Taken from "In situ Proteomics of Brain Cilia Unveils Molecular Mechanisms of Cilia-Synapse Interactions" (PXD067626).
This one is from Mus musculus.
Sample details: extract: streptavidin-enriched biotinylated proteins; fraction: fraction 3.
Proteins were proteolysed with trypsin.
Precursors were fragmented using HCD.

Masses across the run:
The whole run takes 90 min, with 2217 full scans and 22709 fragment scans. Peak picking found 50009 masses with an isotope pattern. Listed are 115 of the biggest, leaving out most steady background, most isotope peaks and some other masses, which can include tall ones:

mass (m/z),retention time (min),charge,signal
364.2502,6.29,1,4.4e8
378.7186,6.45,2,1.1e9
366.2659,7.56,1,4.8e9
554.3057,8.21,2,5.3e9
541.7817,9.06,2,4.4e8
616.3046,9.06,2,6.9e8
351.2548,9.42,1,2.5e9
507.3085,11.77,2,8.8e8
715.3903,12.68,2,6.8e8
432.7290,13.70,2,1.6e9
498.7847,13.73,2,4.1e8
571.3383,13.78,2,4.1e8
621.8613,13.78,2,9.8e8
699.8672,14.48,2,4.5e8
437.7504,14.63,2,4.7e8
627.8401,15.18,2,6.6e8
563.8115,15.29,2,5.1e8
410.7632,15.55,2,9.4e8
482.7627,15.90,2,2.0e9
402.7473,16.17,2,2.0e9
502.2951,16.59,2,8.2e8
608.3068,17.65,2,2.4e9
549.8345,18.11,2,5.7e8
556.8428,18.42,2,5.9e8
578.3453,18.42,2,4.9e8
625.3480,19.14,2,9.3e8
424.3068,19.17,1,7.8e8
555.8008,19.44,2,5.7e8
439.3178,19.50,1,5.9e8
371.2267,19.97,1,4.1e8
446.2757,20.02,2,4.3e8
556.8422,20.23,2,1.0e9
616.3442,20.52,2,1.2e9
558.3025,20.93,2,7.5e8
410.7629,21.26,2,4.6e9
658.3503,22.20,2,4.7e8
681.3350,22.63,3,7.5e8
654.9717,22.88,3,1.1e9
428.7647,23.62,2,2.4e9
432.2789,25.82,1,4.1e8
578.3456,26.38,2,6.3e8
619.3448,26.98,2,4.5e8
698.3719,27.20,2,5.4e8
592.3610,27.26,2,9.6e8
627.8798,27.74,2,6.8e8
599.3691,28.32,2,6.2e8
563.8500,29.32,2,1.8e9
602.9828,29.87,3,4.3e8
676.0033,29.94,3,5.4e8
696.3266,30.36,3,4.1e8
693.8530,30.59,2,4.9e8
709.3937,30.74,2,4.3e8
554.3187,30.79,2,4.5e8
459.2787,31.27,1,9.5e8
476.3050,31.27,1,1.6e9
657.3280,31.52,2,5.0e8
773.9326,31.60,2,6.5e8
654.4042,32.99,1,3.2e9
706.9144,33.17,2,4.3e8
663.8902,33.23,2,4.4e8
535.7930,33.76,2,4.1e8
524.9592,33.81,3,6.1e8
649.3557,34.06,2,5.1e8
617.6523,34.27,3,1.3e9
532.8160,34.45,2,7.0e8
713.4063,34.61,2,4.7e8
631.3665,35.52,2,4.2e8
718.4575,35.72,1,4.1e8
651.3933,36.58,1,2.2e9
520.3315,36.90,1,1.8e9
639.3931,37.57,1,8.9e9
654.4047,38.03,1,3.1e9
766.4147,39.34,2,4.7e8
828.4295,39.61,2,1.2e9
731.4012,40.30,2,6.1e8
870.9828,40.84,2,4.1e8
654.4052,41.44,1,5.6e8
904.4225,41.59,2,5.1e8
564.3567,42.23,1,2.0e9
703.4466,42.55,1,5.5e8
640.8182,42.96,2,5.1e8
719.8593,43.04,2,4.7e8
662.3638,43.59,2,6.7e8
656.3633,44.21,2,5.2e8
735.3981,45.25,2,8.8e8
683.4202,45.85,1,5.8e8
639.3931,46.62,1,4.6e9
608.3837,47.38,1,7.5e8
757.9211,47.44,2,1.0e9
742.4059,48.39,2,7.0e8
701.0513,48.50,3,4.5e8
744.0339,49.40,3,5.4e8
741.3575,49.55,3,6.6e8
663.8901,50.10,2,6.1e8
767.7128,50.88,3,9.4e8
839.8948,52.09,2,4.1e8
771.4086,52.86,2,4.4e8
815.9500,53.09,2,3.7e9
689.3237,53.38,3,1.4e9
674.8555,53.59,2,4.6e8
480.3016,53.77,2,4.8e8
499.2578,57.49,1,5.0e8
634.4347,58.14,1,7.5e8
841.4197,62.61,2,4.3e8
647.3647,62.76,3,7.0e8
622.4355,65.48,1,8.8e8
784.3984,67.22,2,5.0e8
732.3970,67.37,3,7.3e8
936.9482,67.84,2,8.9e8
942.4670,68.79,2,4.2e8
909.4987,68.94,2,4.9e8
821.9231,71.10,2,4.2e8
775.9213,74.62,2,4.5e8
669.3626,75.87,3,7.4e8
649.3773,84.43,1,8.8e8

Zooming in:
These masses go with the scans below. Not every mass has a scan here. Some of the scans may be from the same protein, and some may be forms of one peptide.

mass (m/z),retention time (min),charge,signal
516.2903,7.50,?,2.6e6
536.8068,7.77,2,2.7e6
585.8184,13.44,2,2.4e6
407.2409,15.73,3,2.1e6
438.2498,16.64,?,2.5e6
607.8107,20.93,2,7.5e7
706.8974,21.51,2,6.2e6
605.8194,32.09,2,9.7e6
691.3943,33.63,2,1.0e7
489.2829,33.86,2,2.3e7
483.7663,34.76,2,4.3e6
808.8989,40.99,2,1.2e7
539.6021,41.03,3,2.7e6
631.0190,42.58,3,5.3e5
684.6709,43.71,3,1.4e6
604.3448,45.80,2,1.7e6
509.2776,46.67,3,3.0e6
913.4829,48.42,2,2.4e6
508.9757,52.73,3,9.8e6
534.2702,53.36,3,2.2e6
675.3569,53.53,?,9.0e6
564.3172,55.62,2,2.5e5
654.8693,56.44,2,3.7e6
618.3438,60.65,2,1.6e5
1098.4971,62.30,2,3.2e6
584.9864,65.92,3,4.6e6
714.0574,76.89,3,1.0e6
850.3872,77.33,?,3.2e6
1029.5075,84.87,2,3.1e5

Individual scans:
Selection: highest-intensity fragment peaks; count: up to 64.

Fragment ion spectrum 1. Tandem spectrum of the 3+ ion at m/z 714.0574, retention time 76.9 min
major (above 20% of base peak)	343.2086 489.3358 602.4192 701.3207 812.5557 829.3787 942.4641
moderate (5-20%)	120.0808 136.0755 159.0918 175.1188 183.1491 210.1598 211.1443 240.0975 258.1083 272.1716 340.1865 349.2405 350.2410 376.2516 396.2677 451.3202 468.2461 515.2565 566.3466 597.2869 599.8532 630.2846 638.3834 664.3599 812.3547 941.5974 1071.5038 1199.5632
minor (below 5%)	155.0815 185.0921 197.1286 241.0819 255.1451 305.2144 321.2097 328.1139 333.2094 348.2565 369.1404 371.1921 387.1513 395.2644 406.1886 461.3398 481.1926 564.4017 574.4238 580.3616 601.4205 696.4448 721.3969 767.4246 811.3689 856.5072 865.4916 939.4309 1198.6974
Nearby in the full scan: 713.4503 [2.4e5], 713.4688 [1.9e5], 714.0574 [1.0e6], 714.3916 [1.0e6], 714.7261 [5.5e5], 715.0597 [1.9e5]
Sequence: (+304.21)-ALLPLEQELQADGDAPR
P(correct): 99%
Other possibilities: none in contention
Protein: Peroxisome biogenesis factor 10 (Pex10, B1AUE5)
Fragment annotation: 175.1188 [y1]; 183.1491 [int(LP-CO)]; 211.1443 [int(LP)]; 240.0975 [int(EQ-H2O)]; 255.1451 [y2-NH3]; 258.1083 [int(EQ)]; 272.1716 [y2]; 305.2144 [whole tag]; 340.1865 [int(PLE)]; 343.2086 [y3]; 348.2565 [a1]; 369.1404 [int(EQE-H2O)]; 371.1921 [int(LEQ)]; 376.2516 [b1]; 387.1513 [int(EQE)]; 406.1886 [y8-H2O²⁺]; 461.3398 [a2]; 468.2461 [int(PLEQ)]; 489.3358 [b2]; 515.2565 [y5]; 574.4238 [a3]; 597.2869 [int(PLEQE)]; 602.4192 [b3]; 630.2846 [y6]; 701.3207 [y7]; 811.3689 [y8-H2O]; 812.3547 [y8-NH3]; 812.5557 [b5]; 829.3787 [y8]; 941.5974 [b6]; 942.4641 [y9]; 1071.5038 [y10]; 1198.6974 [b8]; 1199.5632 [y11]

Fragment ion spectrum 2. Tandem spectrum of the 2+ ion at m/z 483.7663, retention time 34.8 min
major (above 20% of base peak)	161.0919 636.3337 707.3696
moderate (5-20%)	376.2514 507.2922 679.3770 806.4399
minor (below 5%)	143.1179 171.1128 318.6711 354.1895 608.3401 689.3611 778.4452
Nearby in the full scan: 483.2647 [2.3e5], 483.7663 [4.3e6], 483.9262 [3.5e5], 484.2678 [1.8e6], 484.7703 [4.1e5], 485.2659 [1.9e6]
Sequence: (+304.21)-AMEAVAA
P(correct): 98%
Other possibilities: none in contention
Protein: Phosphoglycerate mutase 1 (Pgam1, Q9DBJ1) (or a close relative)
Fragment annotation: 143.1179 [int(AV-CO)]; 161.0919 [y2]; 171.1128 [int(AV)]; 376.2514 [b1]; 507.2922 [b2]; 608.3401 [a3]; 636.3337 [b3]; 679.3770 [a4]; 689.3611 [b4-H2O]; 707.3696 [b4]; 778.4452 [a5]; 806.4399 [b5]

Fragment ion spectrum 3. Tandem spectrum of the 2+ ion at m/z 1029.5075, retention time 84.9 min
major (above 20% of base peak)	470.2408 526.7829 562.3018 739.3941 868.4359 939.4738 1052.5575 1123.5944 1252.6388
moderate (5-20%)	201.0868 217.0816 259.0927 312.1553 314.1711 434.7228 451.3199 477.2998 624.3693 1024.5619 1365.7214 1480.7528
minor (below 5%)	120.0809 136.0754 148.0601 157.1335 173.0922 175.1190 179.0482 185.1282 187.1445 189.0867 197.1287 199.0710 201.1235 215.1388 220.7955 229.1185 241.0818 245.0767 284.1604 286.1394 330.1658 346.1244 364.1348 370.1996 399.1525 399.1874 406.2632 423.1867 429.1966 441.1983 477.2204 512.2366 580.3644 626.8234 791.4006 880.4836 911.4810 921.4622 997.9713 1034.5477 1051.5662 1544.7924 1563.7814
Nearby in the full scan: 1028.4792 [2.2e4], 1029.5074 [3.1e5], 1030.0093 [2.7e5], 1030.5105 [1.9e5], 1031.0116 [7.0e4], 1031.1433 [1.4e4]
Sequence: (+304.21)-TAFDEAIAELDTLSEE
P(correct): 99%
Other possibilities: none in contention
Protein: 14-3-3 protein zeta/delta (Ywhaz, P63101)
Fragment annotation: 120.0809 [imm(F)]; 148.0601 [y1]; 157.1335 [int(AI-CO)]; 173.0922 [int(EA-CO)]; 185.1282 [int(AI)]; 187.1445 [int(TL-CO)]; 189.0867 [int(DT-CO)]; 197.1287 [int(TL-H2O)]; 199.0710 [int(DT-H2O)]; 201.0868 [int(EA)]; 201.1235 [int(LS)]; 215.1388 [int(TL)]; 217.0816 [int(DT)]; 229.1185 [int(LD)]; 245.0767 [int(DE)]; 259.0927 [y2-H2O]; 312.1553 [int(LDT-H2O)]; 314.1711 [int(EAI)]; 330.1658 [int(LDT)]; 346.1244 [y3-H2O]; 364.1348 [y3]; 406.2632 [b1]; 429.1966 [int(DEAI)]; 477.2204 [y4]; 477.2998 [b2]; 624.3693 [b3]; 739.3941 [b4]; 868.4359 [b5]; 911.4810 [a6]; 921.4622 [b6-H2O]; 939.4738 [b6]; 1024.5619 [a7]; 1034.5477 [b7-H2O]; 1052.5575 [b7]; 1123.5944 [b8]; 1252.6388 [b9]; 1365.7214 [b10]; 1480.7528 [b11]; 1563.7814 [b12-H2O]

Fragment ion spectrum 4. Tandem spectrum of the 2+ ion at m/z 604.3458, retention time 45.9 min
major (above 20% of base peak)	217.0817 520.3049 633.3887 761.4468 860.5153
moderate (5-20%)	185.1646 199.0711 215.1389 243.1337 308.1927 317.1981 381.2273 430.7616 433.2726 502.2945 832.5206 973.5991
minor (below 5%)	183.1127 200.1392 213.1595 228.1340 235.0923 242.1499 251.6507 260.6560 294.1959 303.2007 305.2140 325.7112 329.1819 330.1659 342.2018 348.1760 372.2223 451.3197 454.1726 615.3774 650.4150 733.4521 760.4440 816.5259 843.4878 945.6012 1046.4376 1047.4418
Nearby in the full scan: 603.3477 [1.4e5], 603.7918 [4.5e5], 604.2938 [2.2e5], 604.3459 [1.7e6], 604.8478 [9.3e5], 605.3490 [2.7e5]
Sequence: (+304.21)-QSLQVIES
P(correct): 99%
Other possibilities: none in contention
Protein: ATP-dependent Clp protease proteolytic subunit, mitochondrial (Clpp, O88696)
Fragment annotation: 185.1646 [int(VI-CO)]; 200.1392 [int(QV-CO)]; 213.1595 [int(VI)]; 215.1389 [int(IE-CO)]; 217.0817 [y2-H2O]; 228.1340 [int(QV)]; 235.0923 [y2]; 242.1499 [int(LQ)]; 243.1337 [int(IE)]; 305.2140 [whole tag]; 329.1819 [int(SLQ)]; 330.1659 [y3-H2O]; 342.2018 [int(VIE)]; 348.1760 [y3]; 433.2726 [b1]; 502.2945 [b2-H2O]; 520.3049 [b2]; 615.3774 [b3-H2O]; 633.3887 [b3]; 733.4521 [a4]; 761.4468 [b4]; 832.5206 [a5]; 843.4878 [b5-NH3]; 860.5153 [b5]; 945.6012 [a6]; 973.5991 [b6]

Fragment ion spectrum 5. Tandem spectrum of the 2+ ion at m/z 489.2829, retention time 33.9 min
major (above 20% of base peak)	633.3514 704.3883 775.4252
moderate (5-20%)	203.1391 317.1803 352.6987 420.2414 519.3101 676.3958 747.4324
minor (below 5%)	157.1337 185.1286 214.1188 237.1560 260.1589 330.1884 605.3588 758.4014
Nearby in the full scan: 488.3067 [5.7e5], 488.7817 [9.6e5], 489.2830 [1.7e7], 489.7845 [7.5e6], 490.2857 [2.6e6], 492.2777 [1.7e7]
Sequence: (+304.21)-DVNAAIA
P(correct): 98%
Other possibilities: none in contention
Protein: Tubulin alpha-1A chain (Tuba1a, P68369) (or a close relative)
Fragment annotation: 185.1286 [y2-H2O]; 203.1391 [y2]; 214.1188 [int(VN)]; 420.2414 [b1]; 519.3101 [b2]; 605.3588 [a3]; 633.3514 [b3]; 676.3958 [a4]; 704.3883 [b4]; 747.4324 [a5]; 758.4014 [b5-NH3]; 775.4252 [b5]

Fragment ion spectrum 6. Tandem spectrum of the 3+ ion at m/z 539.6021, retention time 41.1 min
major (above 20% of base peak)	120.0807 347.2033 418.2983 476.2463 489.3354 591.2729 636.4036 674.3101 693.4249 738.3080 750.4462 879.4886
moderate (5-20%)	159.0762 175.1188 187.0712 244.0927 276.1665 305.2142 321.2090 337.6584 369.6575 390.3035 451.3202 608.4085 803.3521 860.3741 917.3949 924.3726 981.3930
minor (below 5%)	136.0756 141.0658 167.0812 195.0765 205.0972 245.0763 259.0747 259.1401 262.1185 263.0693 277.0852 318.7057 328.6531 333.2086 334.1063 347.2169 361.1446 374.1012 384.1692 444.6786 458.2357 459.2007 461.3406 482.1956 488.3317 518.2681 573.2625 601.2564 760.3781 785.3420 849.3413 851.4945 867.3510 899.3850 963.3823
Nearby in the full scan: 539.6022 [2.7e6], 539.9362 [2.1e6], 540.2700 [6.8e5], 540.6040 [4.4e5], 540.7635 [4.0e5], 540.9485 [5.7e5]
Sequence: (+304.21)-IAFGGEM(+15.99)DEATR
P(correct): 99%
Other possibilities: none in contention
Protein: Aldehyde dehydrogenase family 3 member A2 (Aldh3a2, P47740)
Fragment annotation: 120.0807 [imm(F)]; 159.0762 [int(GE-CO)]; 175.1188 [y1]; 187.0712 [int(GE)]; 205.0972 [int(FG)]; 244.0927 [int(GGE)]; 245.0763 [int(DE)]; 259.0747 [int(EM(+15.99)-H2O)]; 259.1401 [y2-NH3]; 262.1185 [int(FGG)]; 263.0693 [int(M(+15.99)D)]; 276.1665 [y2]; 277.0852 [int(EM(+15.99))]; 305.2142 [whole tag]; 334.1063 [int(GEM(+15.99))]; 337.6584 [y6-CH4SO²⁺]; 347.2033 [y3]; 361.1446 [y6-NH3²⁺]; 369.6575 [y6²⁺]; 390.3035 [a1]; 418.2983 [b1]; 458.2357 [y4-H2O]; 461.3406 [a2]; 476.2463 [y4]; 482.1956 [y9-H2O²⁺]; 489.3354 [b2]; 518.2681 [prec-CH4SO³⁺]; 573.2625 [y5-H2O]; 591.2729 [y5]; 608.4085 [a3]; 636.4036 [b3]; 674.3101 [y6-CH4SO]; 693.4249 [b4]; 738.3080 [y6]; 750.4462 [b5]; 803.3521 [y7-CH4SO]; 849.3413 [y7-H2O]; 851.4945 [a6]; 860.3741 [y8-CH4SO]; 867.3510 [y7]; 879.4886 [b6]; 917.3949 [y9-CH4SO]; 924.3726 [y8]; 963.3823 [y9-H2O]; 981.3930 [y9]

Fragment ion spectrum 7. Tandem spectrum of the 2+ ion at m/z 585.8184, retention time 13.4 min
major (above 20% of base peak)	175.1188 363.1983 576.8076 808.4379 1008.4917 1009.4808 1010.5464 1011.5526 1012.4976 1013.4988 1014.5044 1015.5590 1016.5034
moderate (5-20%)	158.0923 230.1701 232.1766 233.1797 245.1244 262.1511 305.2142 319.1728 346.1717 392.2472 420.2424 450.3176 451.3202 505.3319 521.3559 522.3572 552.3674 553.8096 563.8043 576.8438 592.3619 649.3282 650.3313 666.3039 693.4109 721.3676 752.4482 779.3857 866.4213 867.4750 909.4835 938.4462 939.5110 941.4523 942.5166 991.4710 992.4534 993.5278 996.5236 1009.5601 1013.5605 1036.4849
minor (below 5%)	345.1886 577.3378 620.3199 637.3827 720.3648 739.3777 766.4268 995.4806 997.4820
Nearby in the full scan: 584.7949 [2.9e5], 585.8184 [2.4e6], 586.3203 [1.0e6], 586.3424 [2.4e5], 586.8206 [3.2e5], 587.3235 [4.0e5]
Sequence: (+304.21)-SLSTDTSR
P(correct): 99%
Other possibilities: none in contention
Protein: Testis-expressed protein 2 (Tex2, Q6ZPJ0)
Fragment annotation: 158.0923 [y1-NH3]; 175.1188 [y1]; 245.1244 [y2-NH3]; 262.1511 [y2]; 305.2142 [whole tag]; 345.1886 [y3-H2O]; 346.1717 [y3-NH3]; 363.1983 [y3]; 392.2472 [b1]; 505.3319 [b2]; 576.8076 [prec-H2O²⁺]; 592.3619 [b3]; 666.3039 [y6]; 693.4109 [b4]; 779.3857 [y7]; 808.4379 [b5]; 909.4835 [b6]; 996.5236 [b7]

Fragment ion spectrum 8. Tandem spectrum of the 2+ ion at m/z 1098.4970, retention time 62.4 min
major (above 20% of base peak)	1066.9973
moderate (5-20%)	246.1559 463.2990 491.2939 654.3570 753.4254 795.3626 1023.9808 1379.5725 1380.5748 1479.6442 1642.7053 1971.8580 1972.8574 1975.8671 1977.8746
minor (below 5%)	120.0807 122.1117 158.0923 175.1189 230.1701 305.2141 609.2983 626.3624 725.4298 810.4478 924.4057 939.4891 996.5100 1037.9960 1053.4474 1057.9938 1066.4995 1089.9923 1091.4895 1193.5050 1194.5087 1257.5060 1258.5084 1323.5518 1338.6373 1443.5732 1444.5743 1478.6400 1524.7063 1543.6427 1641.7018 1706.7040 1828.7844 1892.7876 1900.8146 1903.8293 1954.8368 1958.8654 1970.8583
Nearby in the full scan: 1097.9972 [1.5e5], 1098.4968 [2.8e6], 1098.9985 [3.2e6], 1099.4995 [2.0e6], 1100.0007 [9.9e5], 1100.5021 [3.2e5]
Sequence: (+304.21)-WYVGEGM(+15.99)EEGEFSEAR
P(correct): 99%
Other possibilities: none in contention
Protein: Tubulin alpha-1A chain (Tuba1a, P68369) (or a close relative)
Fragment annotation: 120.0807 [imm(F)]; 158.0923 [y1-NH3]; 175.1189 [y1]; 246.1559 [y2]; 305.2141 [whole tag]; 463.2990 [a1]; 491.2939 [b1]; 609.2983 [y5]; 626.3624 [a2]; 654.3570 [b2]; 725.4298 [a3]; 753.4254 [b3]; 795.3626 [y7]; 810.4478 [b4]; 924.4057 [y8]; 939.4891 [b5]; 996.5100 [b6]; 1053.4474 [y9]; 1066.4995 [prec-CH4SO²⁺]; 1089.9923 [prec-NH3²⁺]; 1193.5050 [y11-CH4SO]; 1194.5087 [y11-CH4SO isotope]; 1257.5060 [y11]; 1258.5084 [y11 isotope]; 1379.5725 [y13-CH4SO]; 1380.5748 [y13-CH4SO isotope]; 1443.5732 [y13]; 1478.6400 [y14-CH4SO]; 1641.7018 [y15-CH4SO]

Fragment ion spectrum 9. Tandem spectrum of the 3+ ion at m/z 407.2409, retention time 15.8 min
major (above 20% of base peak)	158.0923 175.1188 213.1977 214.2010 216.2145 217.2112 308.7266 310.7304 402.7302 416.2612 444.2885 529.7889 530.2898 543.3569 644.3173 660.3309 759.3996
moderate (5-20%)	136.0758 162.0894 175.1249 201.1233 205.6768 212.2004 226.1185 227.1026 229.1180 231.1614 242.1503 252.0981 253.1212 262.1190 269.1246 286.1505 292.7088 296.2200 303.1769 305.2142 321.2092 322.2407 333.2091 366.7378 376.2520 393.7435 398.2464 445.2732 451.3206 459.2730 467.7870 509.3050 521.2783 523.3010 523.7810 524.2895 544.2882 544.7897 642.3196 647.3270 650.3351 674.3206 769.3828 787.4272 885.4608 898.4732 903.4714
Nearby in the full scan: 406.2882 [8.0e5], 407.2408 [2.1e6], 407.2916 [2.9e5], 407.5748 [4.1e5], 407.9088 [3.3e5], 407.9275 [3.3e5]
Sequence: (+304.21)-RVEDLQR
P(correct): 95%
Other possibilities: none in contention
Protein: Phosphatidylinositol-3-phosphate phosphatase MTMR1 (Mtmr1, Q9Z2C4)
Fragment annotation: 158.0923 [y1-NH3]; 175.1188 [y1]; 231.1614 [b1²⁺]; 286.1505 [y2-NH3]; 303.1769 [y2]; 305.2142 [whole tag]; 402.7302 [b4²⁺]; 416.2612 [y3]; 459.2730 [b5²⁺]; 523.3010 [b6²⁺]; 543.3569 [b2-NH3]; 642.3196 [y5-H2O]; 660.3309 [y5]; 759.3996 [y6]; 787.4272 [b4-NH3]

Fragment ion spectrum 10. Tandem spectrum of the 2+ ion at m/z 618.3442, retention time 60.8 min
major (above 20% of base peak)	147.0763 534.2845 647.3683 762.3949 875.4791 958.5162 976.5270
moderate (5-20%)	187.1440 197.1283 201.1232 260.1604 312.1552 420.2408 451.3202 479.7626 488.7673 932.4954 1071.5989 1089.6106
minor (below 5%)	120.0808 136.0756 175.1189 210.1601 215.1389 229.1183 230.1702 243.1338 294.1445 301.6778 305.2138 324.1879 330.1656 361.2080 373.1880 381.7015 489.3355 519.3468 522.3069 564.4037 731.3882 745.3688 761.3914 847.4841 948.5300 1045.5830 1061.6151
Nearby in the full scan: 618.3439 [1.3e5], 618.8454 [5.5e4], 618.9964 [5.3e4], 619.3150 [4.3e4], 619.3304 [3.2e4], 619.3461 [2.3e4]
Sequence: (+304.21)-DNIDITLQ
P(correct): 99%
Other possibilities: none in contention
Protein: ADP-ribosylation factor-like protein 8A (Arl8a, Q8VEH3) (or a close relative)
Fragment annotation: 147.0763 [y1]; 187.1440 [int(IT-CO)]; 197.1283 [int(IT-H2O)]; 201.1232 [int(ID-CO)]; 215.1389 [int(IT)]; 229.1183 [int(ID)]; 243.1338 [y2-NH3]; 260.1604 [y2]; 305.2138 [whole tag]; 312.1552 [int(DIT-H2O)]; 330.1656 [int(DIT)]; 361.2080 [y3]; 420.2408 [b1]; 534.2845 [b2]; 647.3683 [b3]; 745.3688 [b4-NH3]; 762.3949 [b4]; 847.4841 [a5]; 875.4791 [b5]; 948.5300 [a6]; 958.5162 [b6-H2O]; 976.5270 [b6]; 1061.6151 [a7]; 1071.5989 [b7-H2O]; 1089.6106 [b7]

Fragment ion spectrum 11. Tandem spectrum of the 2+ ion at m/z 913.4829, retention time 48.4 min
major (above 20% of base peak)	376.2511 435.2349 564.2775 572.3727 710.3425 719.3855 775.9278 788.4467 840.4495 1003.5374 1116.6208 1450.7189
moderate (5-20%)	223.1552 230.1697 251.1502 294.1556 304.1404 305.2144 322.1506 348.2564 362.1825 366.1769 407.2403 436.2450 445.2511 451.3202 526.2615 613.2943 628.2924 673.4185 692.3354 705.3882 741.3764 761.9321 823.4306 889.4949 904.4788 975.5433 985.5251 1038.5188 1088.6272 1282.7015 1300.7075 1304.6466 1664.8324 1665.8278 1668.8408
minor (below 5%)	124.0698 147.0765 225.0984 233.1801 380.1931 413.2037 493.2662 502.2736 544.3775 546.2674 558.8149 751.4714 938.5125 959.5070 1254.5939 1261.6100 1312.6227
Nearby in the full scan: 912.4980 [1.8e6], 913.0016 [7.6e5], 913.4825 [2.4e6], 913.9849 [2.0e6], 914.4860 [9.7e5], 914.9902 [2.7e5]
Sequence: (+304.21)-APVTDTNIPSHLEQ
P(correct): 99%
Other possibilities: none in contention
Protein: FHF complex subunit HOOK interacting protein 2A (Fhip2a, A0AA74KTG1)
Fragment annotation: 147.0765 [y1]; 223.1552 [int(HL-CO)]; 225.0984 [int(SH)]; 251.1502 [int(HL)]; 304.1404 [int(PSH-H2O)]; 305.2144 [whole tag]; 322.1506 [int(PSH)]; 348.2564 [a1]; 362.1825 [int(HLE-H2O)]; 376.2511 [b1]; 380.1931 [int(HLE)]; 413.2037 [int(PVTD)]; 435.2349 [int(IPSH)]; 526.2615 [y4]; 544.3775 [a3]; 564.2775 [int(PSHLE)]; 572.3727 [b3]; 613.2943 [y5]; 628.2924 [int(PVTDTN)]; 673.4185 [b4]; 692.3354 [y6-H2O]; 710.3425 [y6]; 719.3855 [b11²⁺]; 775.9278 [b12²⁺]; 788.4467 [b5]; 823.4306 [y7]; 840.4495 [b13²⁺]; 889.4949 [b6]; 904.4788 [prec-H2O²⁺]; 975.5433 [a7]; 985.5251 [b7-H2O]; 1003.5374 [b7]; 1038.5188 [y9]; 1088.6272 [a8]; 1116.6208 [b8]; 1254.5939 [y11]; 1282.7015 [b10-H2O]; 1300.7075 [b10]; 1450.7189 [y13]

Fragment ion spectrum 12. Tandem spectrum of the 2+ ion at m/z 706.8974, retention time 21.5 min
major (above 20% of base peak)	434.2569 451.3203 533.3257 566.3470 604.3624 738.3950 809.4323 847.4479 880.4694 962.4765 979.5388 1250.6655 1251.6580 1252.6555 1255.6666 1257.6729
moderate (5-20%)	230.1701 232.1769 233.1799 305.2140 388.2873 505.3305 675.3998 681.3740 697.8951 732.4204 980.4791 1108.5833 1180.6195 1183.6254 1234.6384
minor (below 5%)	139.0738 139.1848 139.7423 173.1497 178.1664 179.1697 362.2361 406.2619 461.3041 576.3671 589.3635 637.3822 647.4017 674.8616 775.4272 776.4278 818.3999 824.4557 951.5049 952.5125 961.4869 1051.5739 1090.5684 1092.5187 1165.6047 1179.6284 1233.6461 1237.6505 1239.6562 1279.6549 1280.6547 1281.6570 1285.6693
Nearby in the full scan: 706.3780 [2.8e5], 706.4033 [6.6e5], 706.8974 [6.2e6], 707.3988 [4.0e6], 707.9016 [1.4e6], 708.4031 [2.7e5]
Sequence: (+304.21)-EVAAGDDK(+304.21)
P(correct): 99%
Other possibilities: none in contention
Protein: 14-3-3 protein zeta/delta (Ywhaz, P63101)
Fragment annotation: 305.2140 [whole tag]; 406.2619 [a1]; 434.2569 [b1]; 451.3203 [y1]; 505.3305 [a2]; 533.3257 [b2]; 566.3470 [y2]; 576.3671 [a3]; 604.3624 [b3]; 647.4017 [a4]; 675.3998 [b4]; 681.3740 [y3]; 697.8951 [prec-H2O²⁺]; 732.4204 [b5]; 738.3950 [y4]; 809.4323 [y5]; 847.4479 [b6]; 880.4694 [y6]; 962.4765 [b7]; 979.5388 [y7]

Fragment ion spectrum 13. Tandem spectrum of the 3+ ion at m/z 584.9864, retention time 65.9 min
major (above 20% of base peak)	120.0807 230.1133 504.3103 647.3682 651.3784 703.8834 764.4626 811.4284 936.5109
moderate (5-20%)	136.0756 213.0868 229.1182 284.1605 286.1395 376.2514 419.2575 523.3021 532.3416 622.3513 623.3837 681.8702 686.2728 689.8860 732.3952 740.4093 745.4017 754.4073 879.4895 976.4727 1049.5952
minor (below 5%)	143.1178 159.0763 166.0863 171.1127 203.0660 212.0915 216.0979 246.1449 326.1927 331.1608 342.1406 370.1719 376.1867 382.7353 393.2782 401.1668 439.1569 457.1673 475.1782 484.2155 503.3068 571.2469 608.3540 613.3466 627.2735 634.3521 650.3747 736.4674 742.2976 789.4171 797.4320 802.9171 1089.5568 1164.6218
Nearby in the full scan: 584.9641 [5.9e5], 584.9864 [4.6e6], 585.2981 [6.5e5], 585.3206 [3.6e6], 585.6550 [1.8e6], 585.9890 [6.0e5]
Sequence: (+304.21)-NLDIERPTYTNL
P(correct): 99%
Other possibilities: none in contention
Protein: Tubulin alpha-1A chain (Tuba1a, P68369) (or a close relative)
Fragment annotation: 136.0756 [imm(Y)]; 229.1182 [y2-NH3]; 246.1449 [y2]; 419.2575 [b1]; 523.3021 [b6²⁺]; 532.3416 [b2]; 613.3466 [b8-H2O²⁺]; 622.3513 [b8²⁺]; 647.3682 [b3]; 703.8834 [b9²⁺]; 745.4017 [b10-H2O²⁺]; 754.4073 [b10²⁺]; 802.9171 [b11-NH3²⁺]; 811.4284 [b11²⁺]; 976.4727 [y8-NH3]; 1089.5568 [y9-NH3]

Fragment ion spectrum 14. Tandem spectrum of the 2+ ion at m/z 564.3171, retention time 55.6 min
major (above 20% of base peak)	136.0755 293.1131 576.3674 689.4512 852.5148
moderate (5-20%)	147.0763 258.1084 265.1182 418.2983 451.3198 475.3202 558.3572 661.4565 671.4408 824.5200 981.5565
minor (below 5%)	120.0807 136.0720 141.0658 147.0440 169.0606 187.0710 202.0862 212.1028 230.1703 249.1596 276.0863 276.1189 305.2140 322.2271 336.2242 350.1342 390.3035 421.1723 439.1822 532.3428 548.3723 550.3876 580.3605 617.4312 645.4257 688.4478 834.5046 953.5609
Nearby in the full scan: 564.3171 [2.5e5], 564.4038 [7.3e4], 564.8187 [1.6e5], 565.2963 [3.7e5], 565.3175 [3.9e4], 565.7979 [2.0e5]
Sequence: (+304.21)-IGTIYEGA
P(correct): 99%
Other possibilities: none in contention
Protein: Short/branched chain specific acyl-CoA dehydrogenase, mitochondrial (Acadsb, Q9DBL1)
Fragment annotation: 136.0755 [imm(Y)]; 147.0763 [y2]; 169.0606 [int(EG-H2O)]; 187.0710 [int(EG)]; 258.1084 [y3-H2O]; 265.1182 [int(YE-CO)]; 276.1189 [y3]; 293.1131 [int(YE)]; 305.2140 [whole tag]; 350.1342 [int(YEG)]; 390.3035 [a1]; 418.2983 [b1]; 421.1723 [y4-H2O]; 439.1822 [y4]; 475.3202 [b2]; 548.3723 [a3]; 558.3572 [b3-H2O]; 576.3674 [b3]; 661.4565 [a4]; 671.4408 [b4-H2O]; 689.4512 [b4]; 824.5200 [a5]; 834.5046 [b5-H2O]; 852.5148 [b5]; 953.5609 [a6]; 981.5565 [b6]

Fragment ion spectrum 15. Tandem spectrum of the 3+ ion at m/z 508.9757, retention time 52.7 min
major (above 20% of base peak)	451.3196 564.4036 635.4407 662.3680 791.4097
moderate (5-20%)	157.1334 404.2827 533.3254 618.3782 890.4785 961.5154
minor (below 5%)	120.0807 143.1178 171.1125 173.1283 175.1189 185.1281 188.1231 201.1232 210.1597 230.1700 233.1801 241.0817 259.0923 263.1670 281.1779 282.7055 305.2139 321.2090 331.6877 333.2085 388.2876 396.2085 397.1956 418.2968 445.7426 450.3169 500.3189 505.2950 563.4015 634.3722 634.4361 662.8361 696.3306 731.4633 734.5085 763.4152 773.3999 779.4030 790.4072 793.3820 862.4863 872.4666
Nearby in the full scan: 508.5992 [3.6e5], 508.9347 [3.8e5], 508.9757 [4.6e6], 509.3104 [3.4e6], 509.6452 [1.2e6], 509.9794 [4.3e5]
Sequence: (+304.21)-VEEEVALK(+304.21)
P(correct): 99%
Other possibilities: none in contention
Protein: Serine/threonine-protein phosphatase 2B catalytic subunit gamma isoform (Ppp3cc, P48455)
Fragment annotation: 143.1178 [int(VA-CO)]; 157.1334 [int(AL-CO)]; 171.1125 [int(VA)]; 185.1281 [int(AL)]; 241.0817 [int(EE-H2O)]; 259.0923 [int(EE)]; 282.7055 [y2²⁺]; 305.2139 [whole tag]; 404.2827 [b1]; 451.3196 [y1]; 533.3254 [b2]; 564.4036 [y2]; 634.3722 [a3]; 635.4407 [y3]; 662.3680 [b3]; 734.5085 [y4]; 763.4152 [a4]; 773.3999 [b4-H2O]; 791.4097 [b4]; 862.4863 [a5]; 872.4666 [b5-H2O]; 890.4785 [b5]; 961.5154 [b6]

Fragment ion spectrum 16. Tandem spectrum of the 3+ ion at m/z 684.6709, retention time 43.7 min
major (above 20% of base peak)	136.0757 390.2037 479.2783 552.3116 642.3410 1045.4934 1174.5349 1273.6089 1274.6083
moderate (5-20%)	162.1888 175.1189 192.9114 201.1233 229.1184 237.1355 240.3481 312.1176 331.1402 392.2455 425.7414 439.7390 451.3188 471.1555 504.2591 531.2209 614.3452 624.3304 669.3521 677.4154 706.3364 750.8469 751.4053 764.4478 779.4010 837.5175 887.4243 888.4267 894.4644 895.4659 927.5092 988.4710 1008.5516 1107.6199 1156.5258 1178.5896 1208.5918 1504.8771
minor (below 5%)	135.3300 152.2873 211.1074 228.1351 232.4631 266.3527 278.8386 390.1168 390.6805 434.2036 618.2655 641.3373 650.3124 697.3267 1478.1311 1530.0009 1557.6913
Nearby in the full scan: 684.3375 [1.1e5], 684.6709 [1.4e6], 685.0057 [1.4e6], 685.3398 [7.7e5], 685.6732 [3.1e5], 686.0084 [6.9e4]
Sequence: (+304.21)-SSYHVEGTGYDTYLR
P(correct): 99%
Other possibilities: none in contention
Protein: FHF complex subunit HOOK interacting protein 2A (Fhip2a, A0AA74KTG1)
Fragment annotation: 136.0757 [imm(Y)]; 175.1189 [y1]; 201.1233 [int(VE-CO)]; 211.1074 [int(VE-H2O)]; 229.1184 [int(VE)]; 237.1355 [int(HV)]; 390.2037 [b4²⁺]; 392.2455 [b1]; 439.7390 [b5²⁺]; 479.2783 [b2]; 504.2591 [b6²⁺]; 552.3116 [y4]; 614.3452 [a3]; 624.3304 [b3-H2O]; 642.3410 [b3]; 650.3124 [y5-NH3]; 697.3267 [y12-NH3²⁺]; 750.8469 [b11²⁺]; 751.4053 [a4]; 779.4010 [b4]; 887.4243 [y7]; 888.4267 [y7 isotope]; 988.4710 [y8]; 1045.4934 [y9]; 1156.5258 [y10-H2O]; 1174.5349 [y10]; 1273.6089 [y11]; 1274.6083 [y11 isotope]

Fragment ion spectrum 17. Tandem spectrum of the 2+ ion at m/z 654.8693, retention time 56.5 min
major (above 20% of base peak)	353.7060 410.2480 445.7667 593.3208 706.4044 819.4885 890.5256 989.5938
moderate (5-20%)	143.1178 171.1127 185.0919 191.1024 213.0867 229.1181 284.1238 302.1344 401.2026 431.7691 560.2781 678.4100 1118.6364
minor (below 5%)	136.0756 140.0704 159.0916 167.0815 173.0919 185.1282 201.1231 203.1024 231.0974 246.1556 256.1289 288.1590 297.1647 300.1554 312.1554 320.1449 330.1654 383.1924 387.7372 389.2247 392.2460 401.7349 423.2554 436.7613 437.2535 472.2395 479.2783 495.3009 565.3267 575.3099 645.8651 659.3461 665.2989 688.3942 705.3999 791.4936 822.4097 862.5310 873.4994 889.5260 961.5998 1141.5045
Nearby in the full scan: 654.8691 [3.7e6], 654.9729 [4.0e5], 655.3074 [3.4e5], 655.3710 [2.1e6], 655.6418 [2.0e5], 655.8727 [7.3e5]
Sequence: (+304.21)-SSNLLAVETA
P(correct): 99%
Other possibilities: none in contention
Protein: ADP-ribosylation factor-like protein 6-interacting protein 1 (Arl6ip1, Q9JKW0)
Fragment annotation: 143.1178 [int(AV-CO)]; 171.1127 [int(AV)]; 173.0919 [y2-H2O]; 185.1282 [int(LA)]; 191.1024 [y2]; 201.1231 [int(VE-CO)]; 203.1024 [int(ET-CO)]; 213.0867 [int(ET-H2O)]; 229.1181 [int(VE)]; 231.0974 [int(ET)]; 300.1554 [int(AVE)]; 302.1344 [y3-H2O]; 312.1554 [int(VET-H2O)]; 320.1449 [y3]; 330.1654 [int(VET)]; 392.2460 [b1]; 401.2026 [y4-H2O]; 472.2395 [y5-H2O]; 479.2783 [b2]; 565.3267 [a3]; 575.3099 [b3-H2O]; 593.3208 [b3]; 645.8651 [prec-H2O²⁺]; 678.4100 [a4]; 688.3942 [b4-H2O]; 706.4044 [b4]; 791.4936 [a5]; 819.4885 [b5]; 862.5310 [a6]; 873.4994 [b6-NH3]; 890.5256 [b6]; 961.5998 [a7]; 989.5938 [b7]; 1118.6364 [b8]

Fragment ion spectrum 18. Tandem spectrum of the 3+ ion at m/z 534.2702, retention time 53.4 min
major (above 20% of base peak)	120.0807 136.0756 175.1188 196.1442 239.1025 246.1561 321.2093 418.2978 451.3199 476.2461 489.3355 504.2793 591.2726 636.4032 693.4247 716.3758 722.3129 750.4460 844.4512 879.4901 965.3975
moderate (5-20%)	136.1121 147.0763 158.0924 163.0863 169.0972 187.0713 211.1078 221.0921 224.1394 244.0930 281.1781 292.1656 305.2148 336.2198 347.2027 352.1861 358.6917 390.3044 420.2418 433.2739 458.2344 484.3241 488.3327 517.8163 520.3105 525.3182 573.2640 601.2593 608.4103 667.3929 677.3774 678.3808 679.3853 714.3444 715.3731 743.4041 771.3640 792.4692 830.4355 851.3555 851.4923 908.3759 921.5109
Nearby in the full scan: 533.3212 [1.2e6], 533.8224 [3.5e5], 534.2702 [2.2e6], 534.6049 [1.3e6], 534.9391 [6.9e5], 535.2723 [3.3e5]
Relative to scan 6, the neutral mass is about 16.00 Da lighter. Recurring here: scan 6's b3, b4, b5, b6, y1, y3, y4 and y5. Shifted by that mass: scan 6's y6 to 722.3129, y7 to 851.3555, y8 to 908.3759, y9 to 965.3975.
Sequence: (+304.21)-IAFGGEMDEATR
P(correct): 99%
Other possibilities: none in contention
Protein: Aldehyde dehydrogenase family 3 member A2 (Aldh3a2, P47740)
Fragment annotation: 120.0807 [imm(F)]; 158.0924 [y1-NH3]; 175.1188 [y1]; 187.0713 [int(GE)]; 244.0930 [int(GGE)]; 305.2148 [whole tag]; 347.2027 [y3]; 390.3044 [a1]; 418.2978 [b1]; 458.2344 [y4-H2O]; 476.2461 [y4]; 489.3355 [b2]; 573.2640 [y5-H2O]; 591.2726 [y5]; 608.4103 [a3]; 636.4032 [b3]; 693.4247 [b4]; 722.3129 [y6]; 750.4460 [b5]; 851.3555 [y7]; 851.4923 [a6]; 879.4901 [b6]; 908.3759 [y8]; 965.3975 [y9]

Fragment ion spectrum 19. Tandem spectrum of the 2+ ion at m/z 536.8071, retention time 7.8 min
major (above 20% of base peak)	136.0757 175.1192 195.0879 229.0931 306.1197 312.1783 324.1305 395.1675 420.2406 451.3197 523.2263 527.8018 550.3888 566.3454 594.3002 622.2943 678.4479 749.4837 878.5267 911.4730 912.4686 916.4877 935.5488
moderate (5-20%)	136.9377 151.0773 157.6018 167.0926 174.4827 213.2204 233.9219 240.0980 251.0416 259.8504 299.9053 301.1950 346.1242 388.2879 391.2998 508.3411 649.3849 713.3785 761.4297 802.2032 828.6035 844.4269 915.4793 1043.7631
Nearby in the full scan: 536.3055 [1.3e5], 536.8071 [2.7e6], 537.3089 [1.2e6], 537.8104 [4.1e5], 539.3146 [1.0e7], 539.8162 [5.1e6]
Sequence: HGEAQVK(+304.21)
P(correct): 99%
Other possibilities: none in contention
Protein: Phosphoglycerate mutase 1 (Pgam1, Q9DBJ1)
Fragment annotation: 167.0926 [a2]; 195.0879 [b2]; 306.1197 [b3-H2O]; 324.1305 [b3]; 395.1675 [b4]; 451.3197 [y1]; 523.2263 [b5]; 527.8018 [prec-H2O²⁺]; 550.3888 [y2]; 594.3002 [a6]; 622.2943 [b6]; 678.4479 [y3]; 749.4837 [y4]; 878.5267 [y5]; 935.5488 [y6]

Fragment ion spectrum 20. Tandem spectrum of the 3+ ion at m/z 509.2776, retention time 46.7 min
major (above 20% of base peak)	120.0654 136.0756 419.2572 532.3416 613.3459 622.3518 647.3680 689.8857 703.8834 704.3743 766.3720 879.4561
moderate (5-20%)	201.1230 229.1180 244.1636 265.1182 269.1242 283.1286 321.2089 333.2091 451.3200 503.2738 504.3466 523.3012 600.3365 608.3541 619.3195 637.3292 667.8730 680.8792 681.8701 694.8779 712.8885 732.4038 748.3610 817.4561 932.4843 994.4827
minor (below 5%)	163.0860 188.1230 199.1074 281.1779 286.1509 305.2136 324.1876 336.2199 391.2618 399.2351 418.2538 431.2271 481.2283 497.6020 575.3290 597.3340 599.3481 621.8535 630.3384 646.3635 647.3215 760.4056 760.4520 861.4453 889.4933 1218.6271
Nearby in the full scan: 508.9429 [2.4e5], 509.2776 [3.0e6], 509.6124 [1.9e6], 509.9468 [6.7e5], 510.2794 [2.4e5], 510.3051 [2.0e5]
Relative to scan 13, the neutral mass is about 227.13 Da lighter. Recurring here: that scan's b1, b2, b3, b6²⁺, b8²⁺ and b9²⁺.
Sequence: (+304.21)-NLDIERPTYT
P(correct): 99%
Other possibilities: none in contention
Protein: Tubulin alpha-1A chain (Tuba1a, P68369) (or a close relative)
Fragment annotation: 120.0654 [y1]; 136.0756 [imm(Y)]; 199.1074 [int(PT)]; 201.1230 [int(LD-CO)]; 229.1180 [int(LD)]; 265.1182 [y2-H2O]; 283.1286 [y2]; 286.1509 [int(ER)]; 305.2136 [whole tag]; 391.2618 [a1]; 399.2351 [int(IER)]; 419.2572 [b1]; 431.2271 [y7-H2O²⁺]; 481.2283 [y4]; 503.2738 [prec-H2O³⁺]; 504.3466 [a2]; 523.3012 [b6²⁺]; 532.3416 [b2]; 613.3459 [b8-H2O²⁺]; 619.3195 [y5-H2O]; 622.3518 [b8²⁺]; 630.3384 [b3-NH3]; 637.3292 [y5]; 647.3680 [b3]; 694.8779 [b9-H2O²⁺]; 703.8834 [b9²⁺]; 748.3610 [y6-H2O]; 760.4520 [b4]; 766.3720 [y6]; 861.4453 [y7-H2O]; 879.4561 [y7]; 889.4933 [b5]; 994.4827 [y8]

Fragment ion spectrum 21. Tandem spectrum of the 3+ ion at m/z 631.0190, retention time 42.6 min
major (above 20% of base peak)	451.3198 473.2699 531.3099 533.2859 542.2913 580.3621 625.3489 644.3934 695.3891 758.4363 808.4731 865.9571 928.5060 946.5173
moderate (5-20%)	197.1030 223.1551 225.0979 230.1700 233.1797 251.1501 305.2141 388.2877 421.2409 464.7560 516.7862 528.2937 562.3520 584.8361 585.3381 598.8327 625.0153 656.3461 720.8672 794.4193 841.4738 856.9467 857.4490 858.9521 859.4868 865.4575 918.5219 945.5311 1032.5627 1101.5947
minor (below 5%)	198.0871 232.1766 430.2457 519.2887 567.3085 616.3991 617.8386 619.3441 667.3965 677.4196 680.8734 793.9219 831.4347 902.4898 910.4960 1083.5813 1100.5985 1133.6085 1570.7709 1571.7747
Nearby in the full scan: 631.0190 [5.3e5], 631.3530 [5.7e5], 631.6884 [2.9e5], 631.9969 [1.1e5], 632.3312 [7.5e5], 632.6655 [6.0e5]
Sequence: (+304.21)-PEINTSHLDEK(+304.21)
P(correct): 99%
Other possibilities: none in contention
Protein: Isopentenyl-diphosphate Delta-isomerase 1 (Idi1, P58044)
Fragment annotation: 197.1030 [int(SH-CO)]; 223.1551 [int(HL-CO)]; 225.0979 [int(SH)]; 251.1501 [int(HL)]; 305.2141 [whole tag]; 451.3198 [y1]; 464.7560 [y5-NH3²⁺]; 473.2699 [y5²⁺]; 516.7862 [y6²⁺]; 531.3099 [b2]; 533.2859 [b7-H2O²⁺]; 542.2913 [b7²⁺]; 562.3520 [y2-H2O]; 567.3085 [y7²⁺]; 580.3621 [y2]; 598.8327 [b8²⁺]; 616.3991 [a3]; 625.0153 [prec-H2O³⁺]; 625.3489 [prec-NH3³⁺]; 644.3934 [b3]; 656.3461 [b9²⁺]; 680.8734 [y9²⁺]; 695.3891 [y3]; 720.8672 [b10²⁺]; 758.4363 [b4]; 808.4731 [y4]; 841.4738 [b5-H2O]; 859.4868 [b5]; 918.5219 [a6]; 928.5060 [b6-H2O]; 945.5311 [y5]; 946.5173 [b6]; 1032.5627 [y6]; 1083.5813 [b7]; 1133.6085 [y7]

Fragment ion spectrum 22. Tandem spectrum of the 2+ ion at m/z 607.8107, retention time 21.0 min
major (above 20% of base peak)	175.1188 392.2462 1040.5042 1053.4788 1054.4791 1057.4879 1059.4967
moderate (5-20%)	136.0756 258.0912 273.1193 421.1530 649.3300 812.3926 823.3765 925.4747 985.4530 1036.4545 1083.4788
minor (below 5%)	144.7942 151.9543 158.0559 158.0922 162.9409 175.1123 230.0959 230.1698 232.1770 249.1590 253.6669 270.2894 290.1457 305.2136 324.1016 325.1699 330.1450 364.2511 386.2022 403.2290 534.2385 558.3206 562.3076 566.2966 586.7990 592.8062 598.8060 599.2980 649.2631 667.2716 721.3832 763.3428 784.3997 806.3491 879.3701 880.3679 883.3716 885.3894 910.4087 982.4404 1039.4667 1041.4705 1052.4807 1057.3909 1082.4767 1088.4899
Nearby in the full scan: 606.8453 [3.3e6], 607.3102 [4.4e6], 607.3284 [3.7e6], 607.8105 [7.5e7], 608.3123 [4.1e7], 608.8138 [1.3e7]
Sequence: (+304.21)-SPC(+57.02)YIDR
P(correct): 95%
Other possibilities: none in contention
Protein: Aldehyde dehydrogenase family 3 member A2 (Aldh3a2, P47740)
Fragment annotation: 136.0756 [imm(Y)]; 158.0922 [y1-NH3]; 175.1188 [y1]; 273.1193 [y2-NH3]; 290.1457 [y2]; 305.2136 [whole tag]; 364.2511 [a1]; 386.2022 [y3-NH3]; 392.2462 [b1]; 403.2290 [y3]; 421.1530 [int(PC(+57.02)Y)]; 534.2385 [int(PC(+57.02)YI)]; 566.2966 [y4]; 598.8060 [prec-H2O²⁺]; 599.2980 [prec-NH3²⁺]; 649.2631 [int(PC(+57.02)YID)]; 649.3300 [b3]; 784.3997 [a4]; 806.3491 [y6-NH3]; 812.3926 [b4]; 823.3765 [y6]; 925.4747 [b5]; 1040.5042 [b6]

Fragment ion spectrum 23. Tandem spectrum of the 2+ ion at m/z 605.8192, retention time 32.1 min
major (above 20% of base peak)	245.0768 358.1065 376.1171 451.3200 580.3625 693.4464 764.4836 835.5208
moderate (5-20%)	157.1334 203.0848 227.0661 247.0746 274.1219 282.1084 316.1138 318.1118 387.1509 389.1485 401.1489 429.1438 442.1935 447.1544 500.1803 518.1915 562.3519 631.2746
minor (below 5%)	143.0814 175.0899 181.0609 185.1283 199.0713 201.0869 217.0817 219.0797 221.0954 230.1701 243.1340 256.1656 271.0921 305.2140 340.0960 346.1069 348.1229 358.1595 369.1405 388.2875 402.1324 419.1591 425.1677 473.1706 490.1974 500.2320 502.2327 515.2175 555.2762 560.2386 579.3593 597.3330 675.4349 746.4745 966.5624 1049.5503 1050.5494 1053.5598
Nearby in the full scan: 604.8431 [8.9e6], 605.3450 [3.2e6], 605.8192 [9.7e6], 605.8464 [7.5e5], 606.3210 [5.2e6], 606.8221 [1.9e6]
Sequence: EDMAALEK(+304.21)
P(correct): 99%
Other possibilities: none in contention
Protein: Tubulin alpha-1A chain (Tuba1a, P68369) (or a close relative)
Fragment annotation: 143.0814 [int(AA)]; 157.1334 [int(AL-CO)]; 175.0899 [int(MA-CO)]; 185.1283 [int(AL)]; 203.0848 [int(MA)]; 217.0817 [a2]; 219.0797 [int(DM-CO)]; 227.0661 [b2-H2O]; 243.1340 [int(LE)]; 245.0768 [b2]; 247.0746 [int(DM)]; 256.1656 [int(AAL)]; 274.1219 [int(MAA)]; 305.2140 [whole tag]; 318.1118 [int(DMA)]; 348.1229 [a3]; 358.1065 [b3-H2O]; 376.1171 [b3]; 389.1485 [int(DMAA)]; 419.1591 [a4]; 429.1438 [b4-H2O]; 447.1544 [b4]; 451.3200 [y1]; 490.1974 [a5]; 500.1803 [b5-H2O]; 518.1915 [b5]; 562.3519 [y2-H2O]; 580.3625 [y2]; 631.2746 [b6]; 675.4349 [y3-H2O]; 693.4464 [y3]; 746.4745 [y4-H2O]; 764.4836 [y4]; 835.5208 [y5]; 966.5624 [y6]

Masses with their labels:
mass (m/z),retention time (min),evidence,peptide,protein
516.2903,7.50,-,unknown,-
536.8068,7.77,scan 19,HGEAQVK(+304.21),Pgam1
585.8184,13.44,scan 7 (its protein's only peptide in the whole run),(+304.21)-SLSTDTSR,Tex2 (rests on one peptide)
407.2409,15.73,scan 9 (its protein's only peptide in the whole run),(+304.21)-RVEDLQR,Mtmr1 (rests on one peptide)
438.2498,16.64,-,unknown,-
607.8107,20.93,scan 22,(+304.21)-SPC(+57.02)YIDR,Aldh3a2
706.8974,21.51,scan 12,(+304.21)-EVAAGDDK(+304.21),Ywhaz
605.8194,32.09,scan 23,EDMAALEK(+304.21),Tuba1a (or a close relative)
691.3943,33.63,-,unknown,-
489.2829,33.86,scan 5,(+304.21)-DVNAAIA,Tuba1a (or a close relative)
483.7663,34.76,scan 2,(+304.21)-AMEAVAA,Pgam1 (or a close relative)
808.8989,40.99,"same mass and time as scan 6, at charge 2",(+304.21)-IAFGGEM(+15.99)DEATR,Aldh3a2
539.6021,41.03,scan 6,(+304.21)-IAFGGEM(+15.99)DEATR,Aldh3a2
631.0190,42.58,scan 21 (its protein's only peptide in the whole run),(+304.21)-PEINTSHLDEK(+304.21),Idi1 (rests on one peptide)
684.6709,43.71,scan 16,(+304.21)-SSYHVEGTGYDTYLR,Fhip2a
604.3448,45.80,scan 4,(+304.21)-QSLQVIES,Clpp
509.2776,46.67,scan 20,(+304.21)-NLDIERPTYT,Tuba1a (or a close relative)
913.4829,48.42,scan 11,(+304.21)-APVTDTNIPSHLEQ,Fhip2a
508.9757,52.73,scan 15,(+304.21)-VEEEVALK(+304.21),Ppp3cc
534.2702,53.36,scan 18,(+304.21)-IAFGGEMDEATR,Aldh3a2
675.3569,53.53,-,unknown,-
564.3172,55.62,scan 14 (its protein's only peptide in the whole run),(+304.21)-IGTIYEGA,Acadsb (rests on one peptide)
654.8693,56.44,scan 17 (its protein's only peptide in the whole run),(+304.21)-SSNLLAVETA,Arl6ip1 (rests on one peptide)
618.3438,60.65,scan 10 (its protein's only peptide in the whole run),(+304.21)-DNIDITLQ,Arl8a (or a close relative) (rests on one peptide)
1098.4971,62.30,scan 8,(+304.21)-WYVGEGM(+15.99)EEGEFSEAR,Tuba1a (or a close relative)
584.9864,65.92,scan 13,(+304.21)-NLDIERPTYTNL,Tuba1a (or a close relative)
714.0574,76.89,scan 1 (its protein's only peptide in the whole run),(+304.21)-ALLPLEQELQADGDAPR,Pex10 (rests on one peptide)
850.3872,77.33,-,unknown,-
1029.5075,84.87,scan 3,(+304.21)-TAFDEAIAELDTLSEE,Ywhaz

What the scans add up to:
- Scans 2 and 19: 2 peptides of Phosphoglycerate mutase 1 (Pgam1, Q9DBJ1). These scans cover residues 107-113 and 242-248 of its 254 residues. 1 of the peptides could also come from a close relative.
- Scans 3 and 12: 2 peptides of 14-3-3 protein zeta/delta (Ywhaz, P63101). These scans cover residues 131-138 and 194-209 of its 245 residues.
- Scans 5, 8, 13, 20 and 23: 5 peptides of Tubulin alpha-1A chain (Tuba1a, P68369). These scans cover residues 216-227, 327-333 and 407-430 of its 451 residues. Each could also come from a close relative.
- Scans 6, 18 and 22: 2 peptides of Aldehyde dehydrogenase family 3 member A2 (Aldh3a2, P47740). These scans cover residues 212-218 and 300-311 of its 484 residues.
- Scans 11 and 16: 2 peptides of FHF complex subunit HOOK interacting protein 2A (Fhip2a, A0AA74KTG1). These scans cover residues 77-90 and 613-627 of its 796 residues.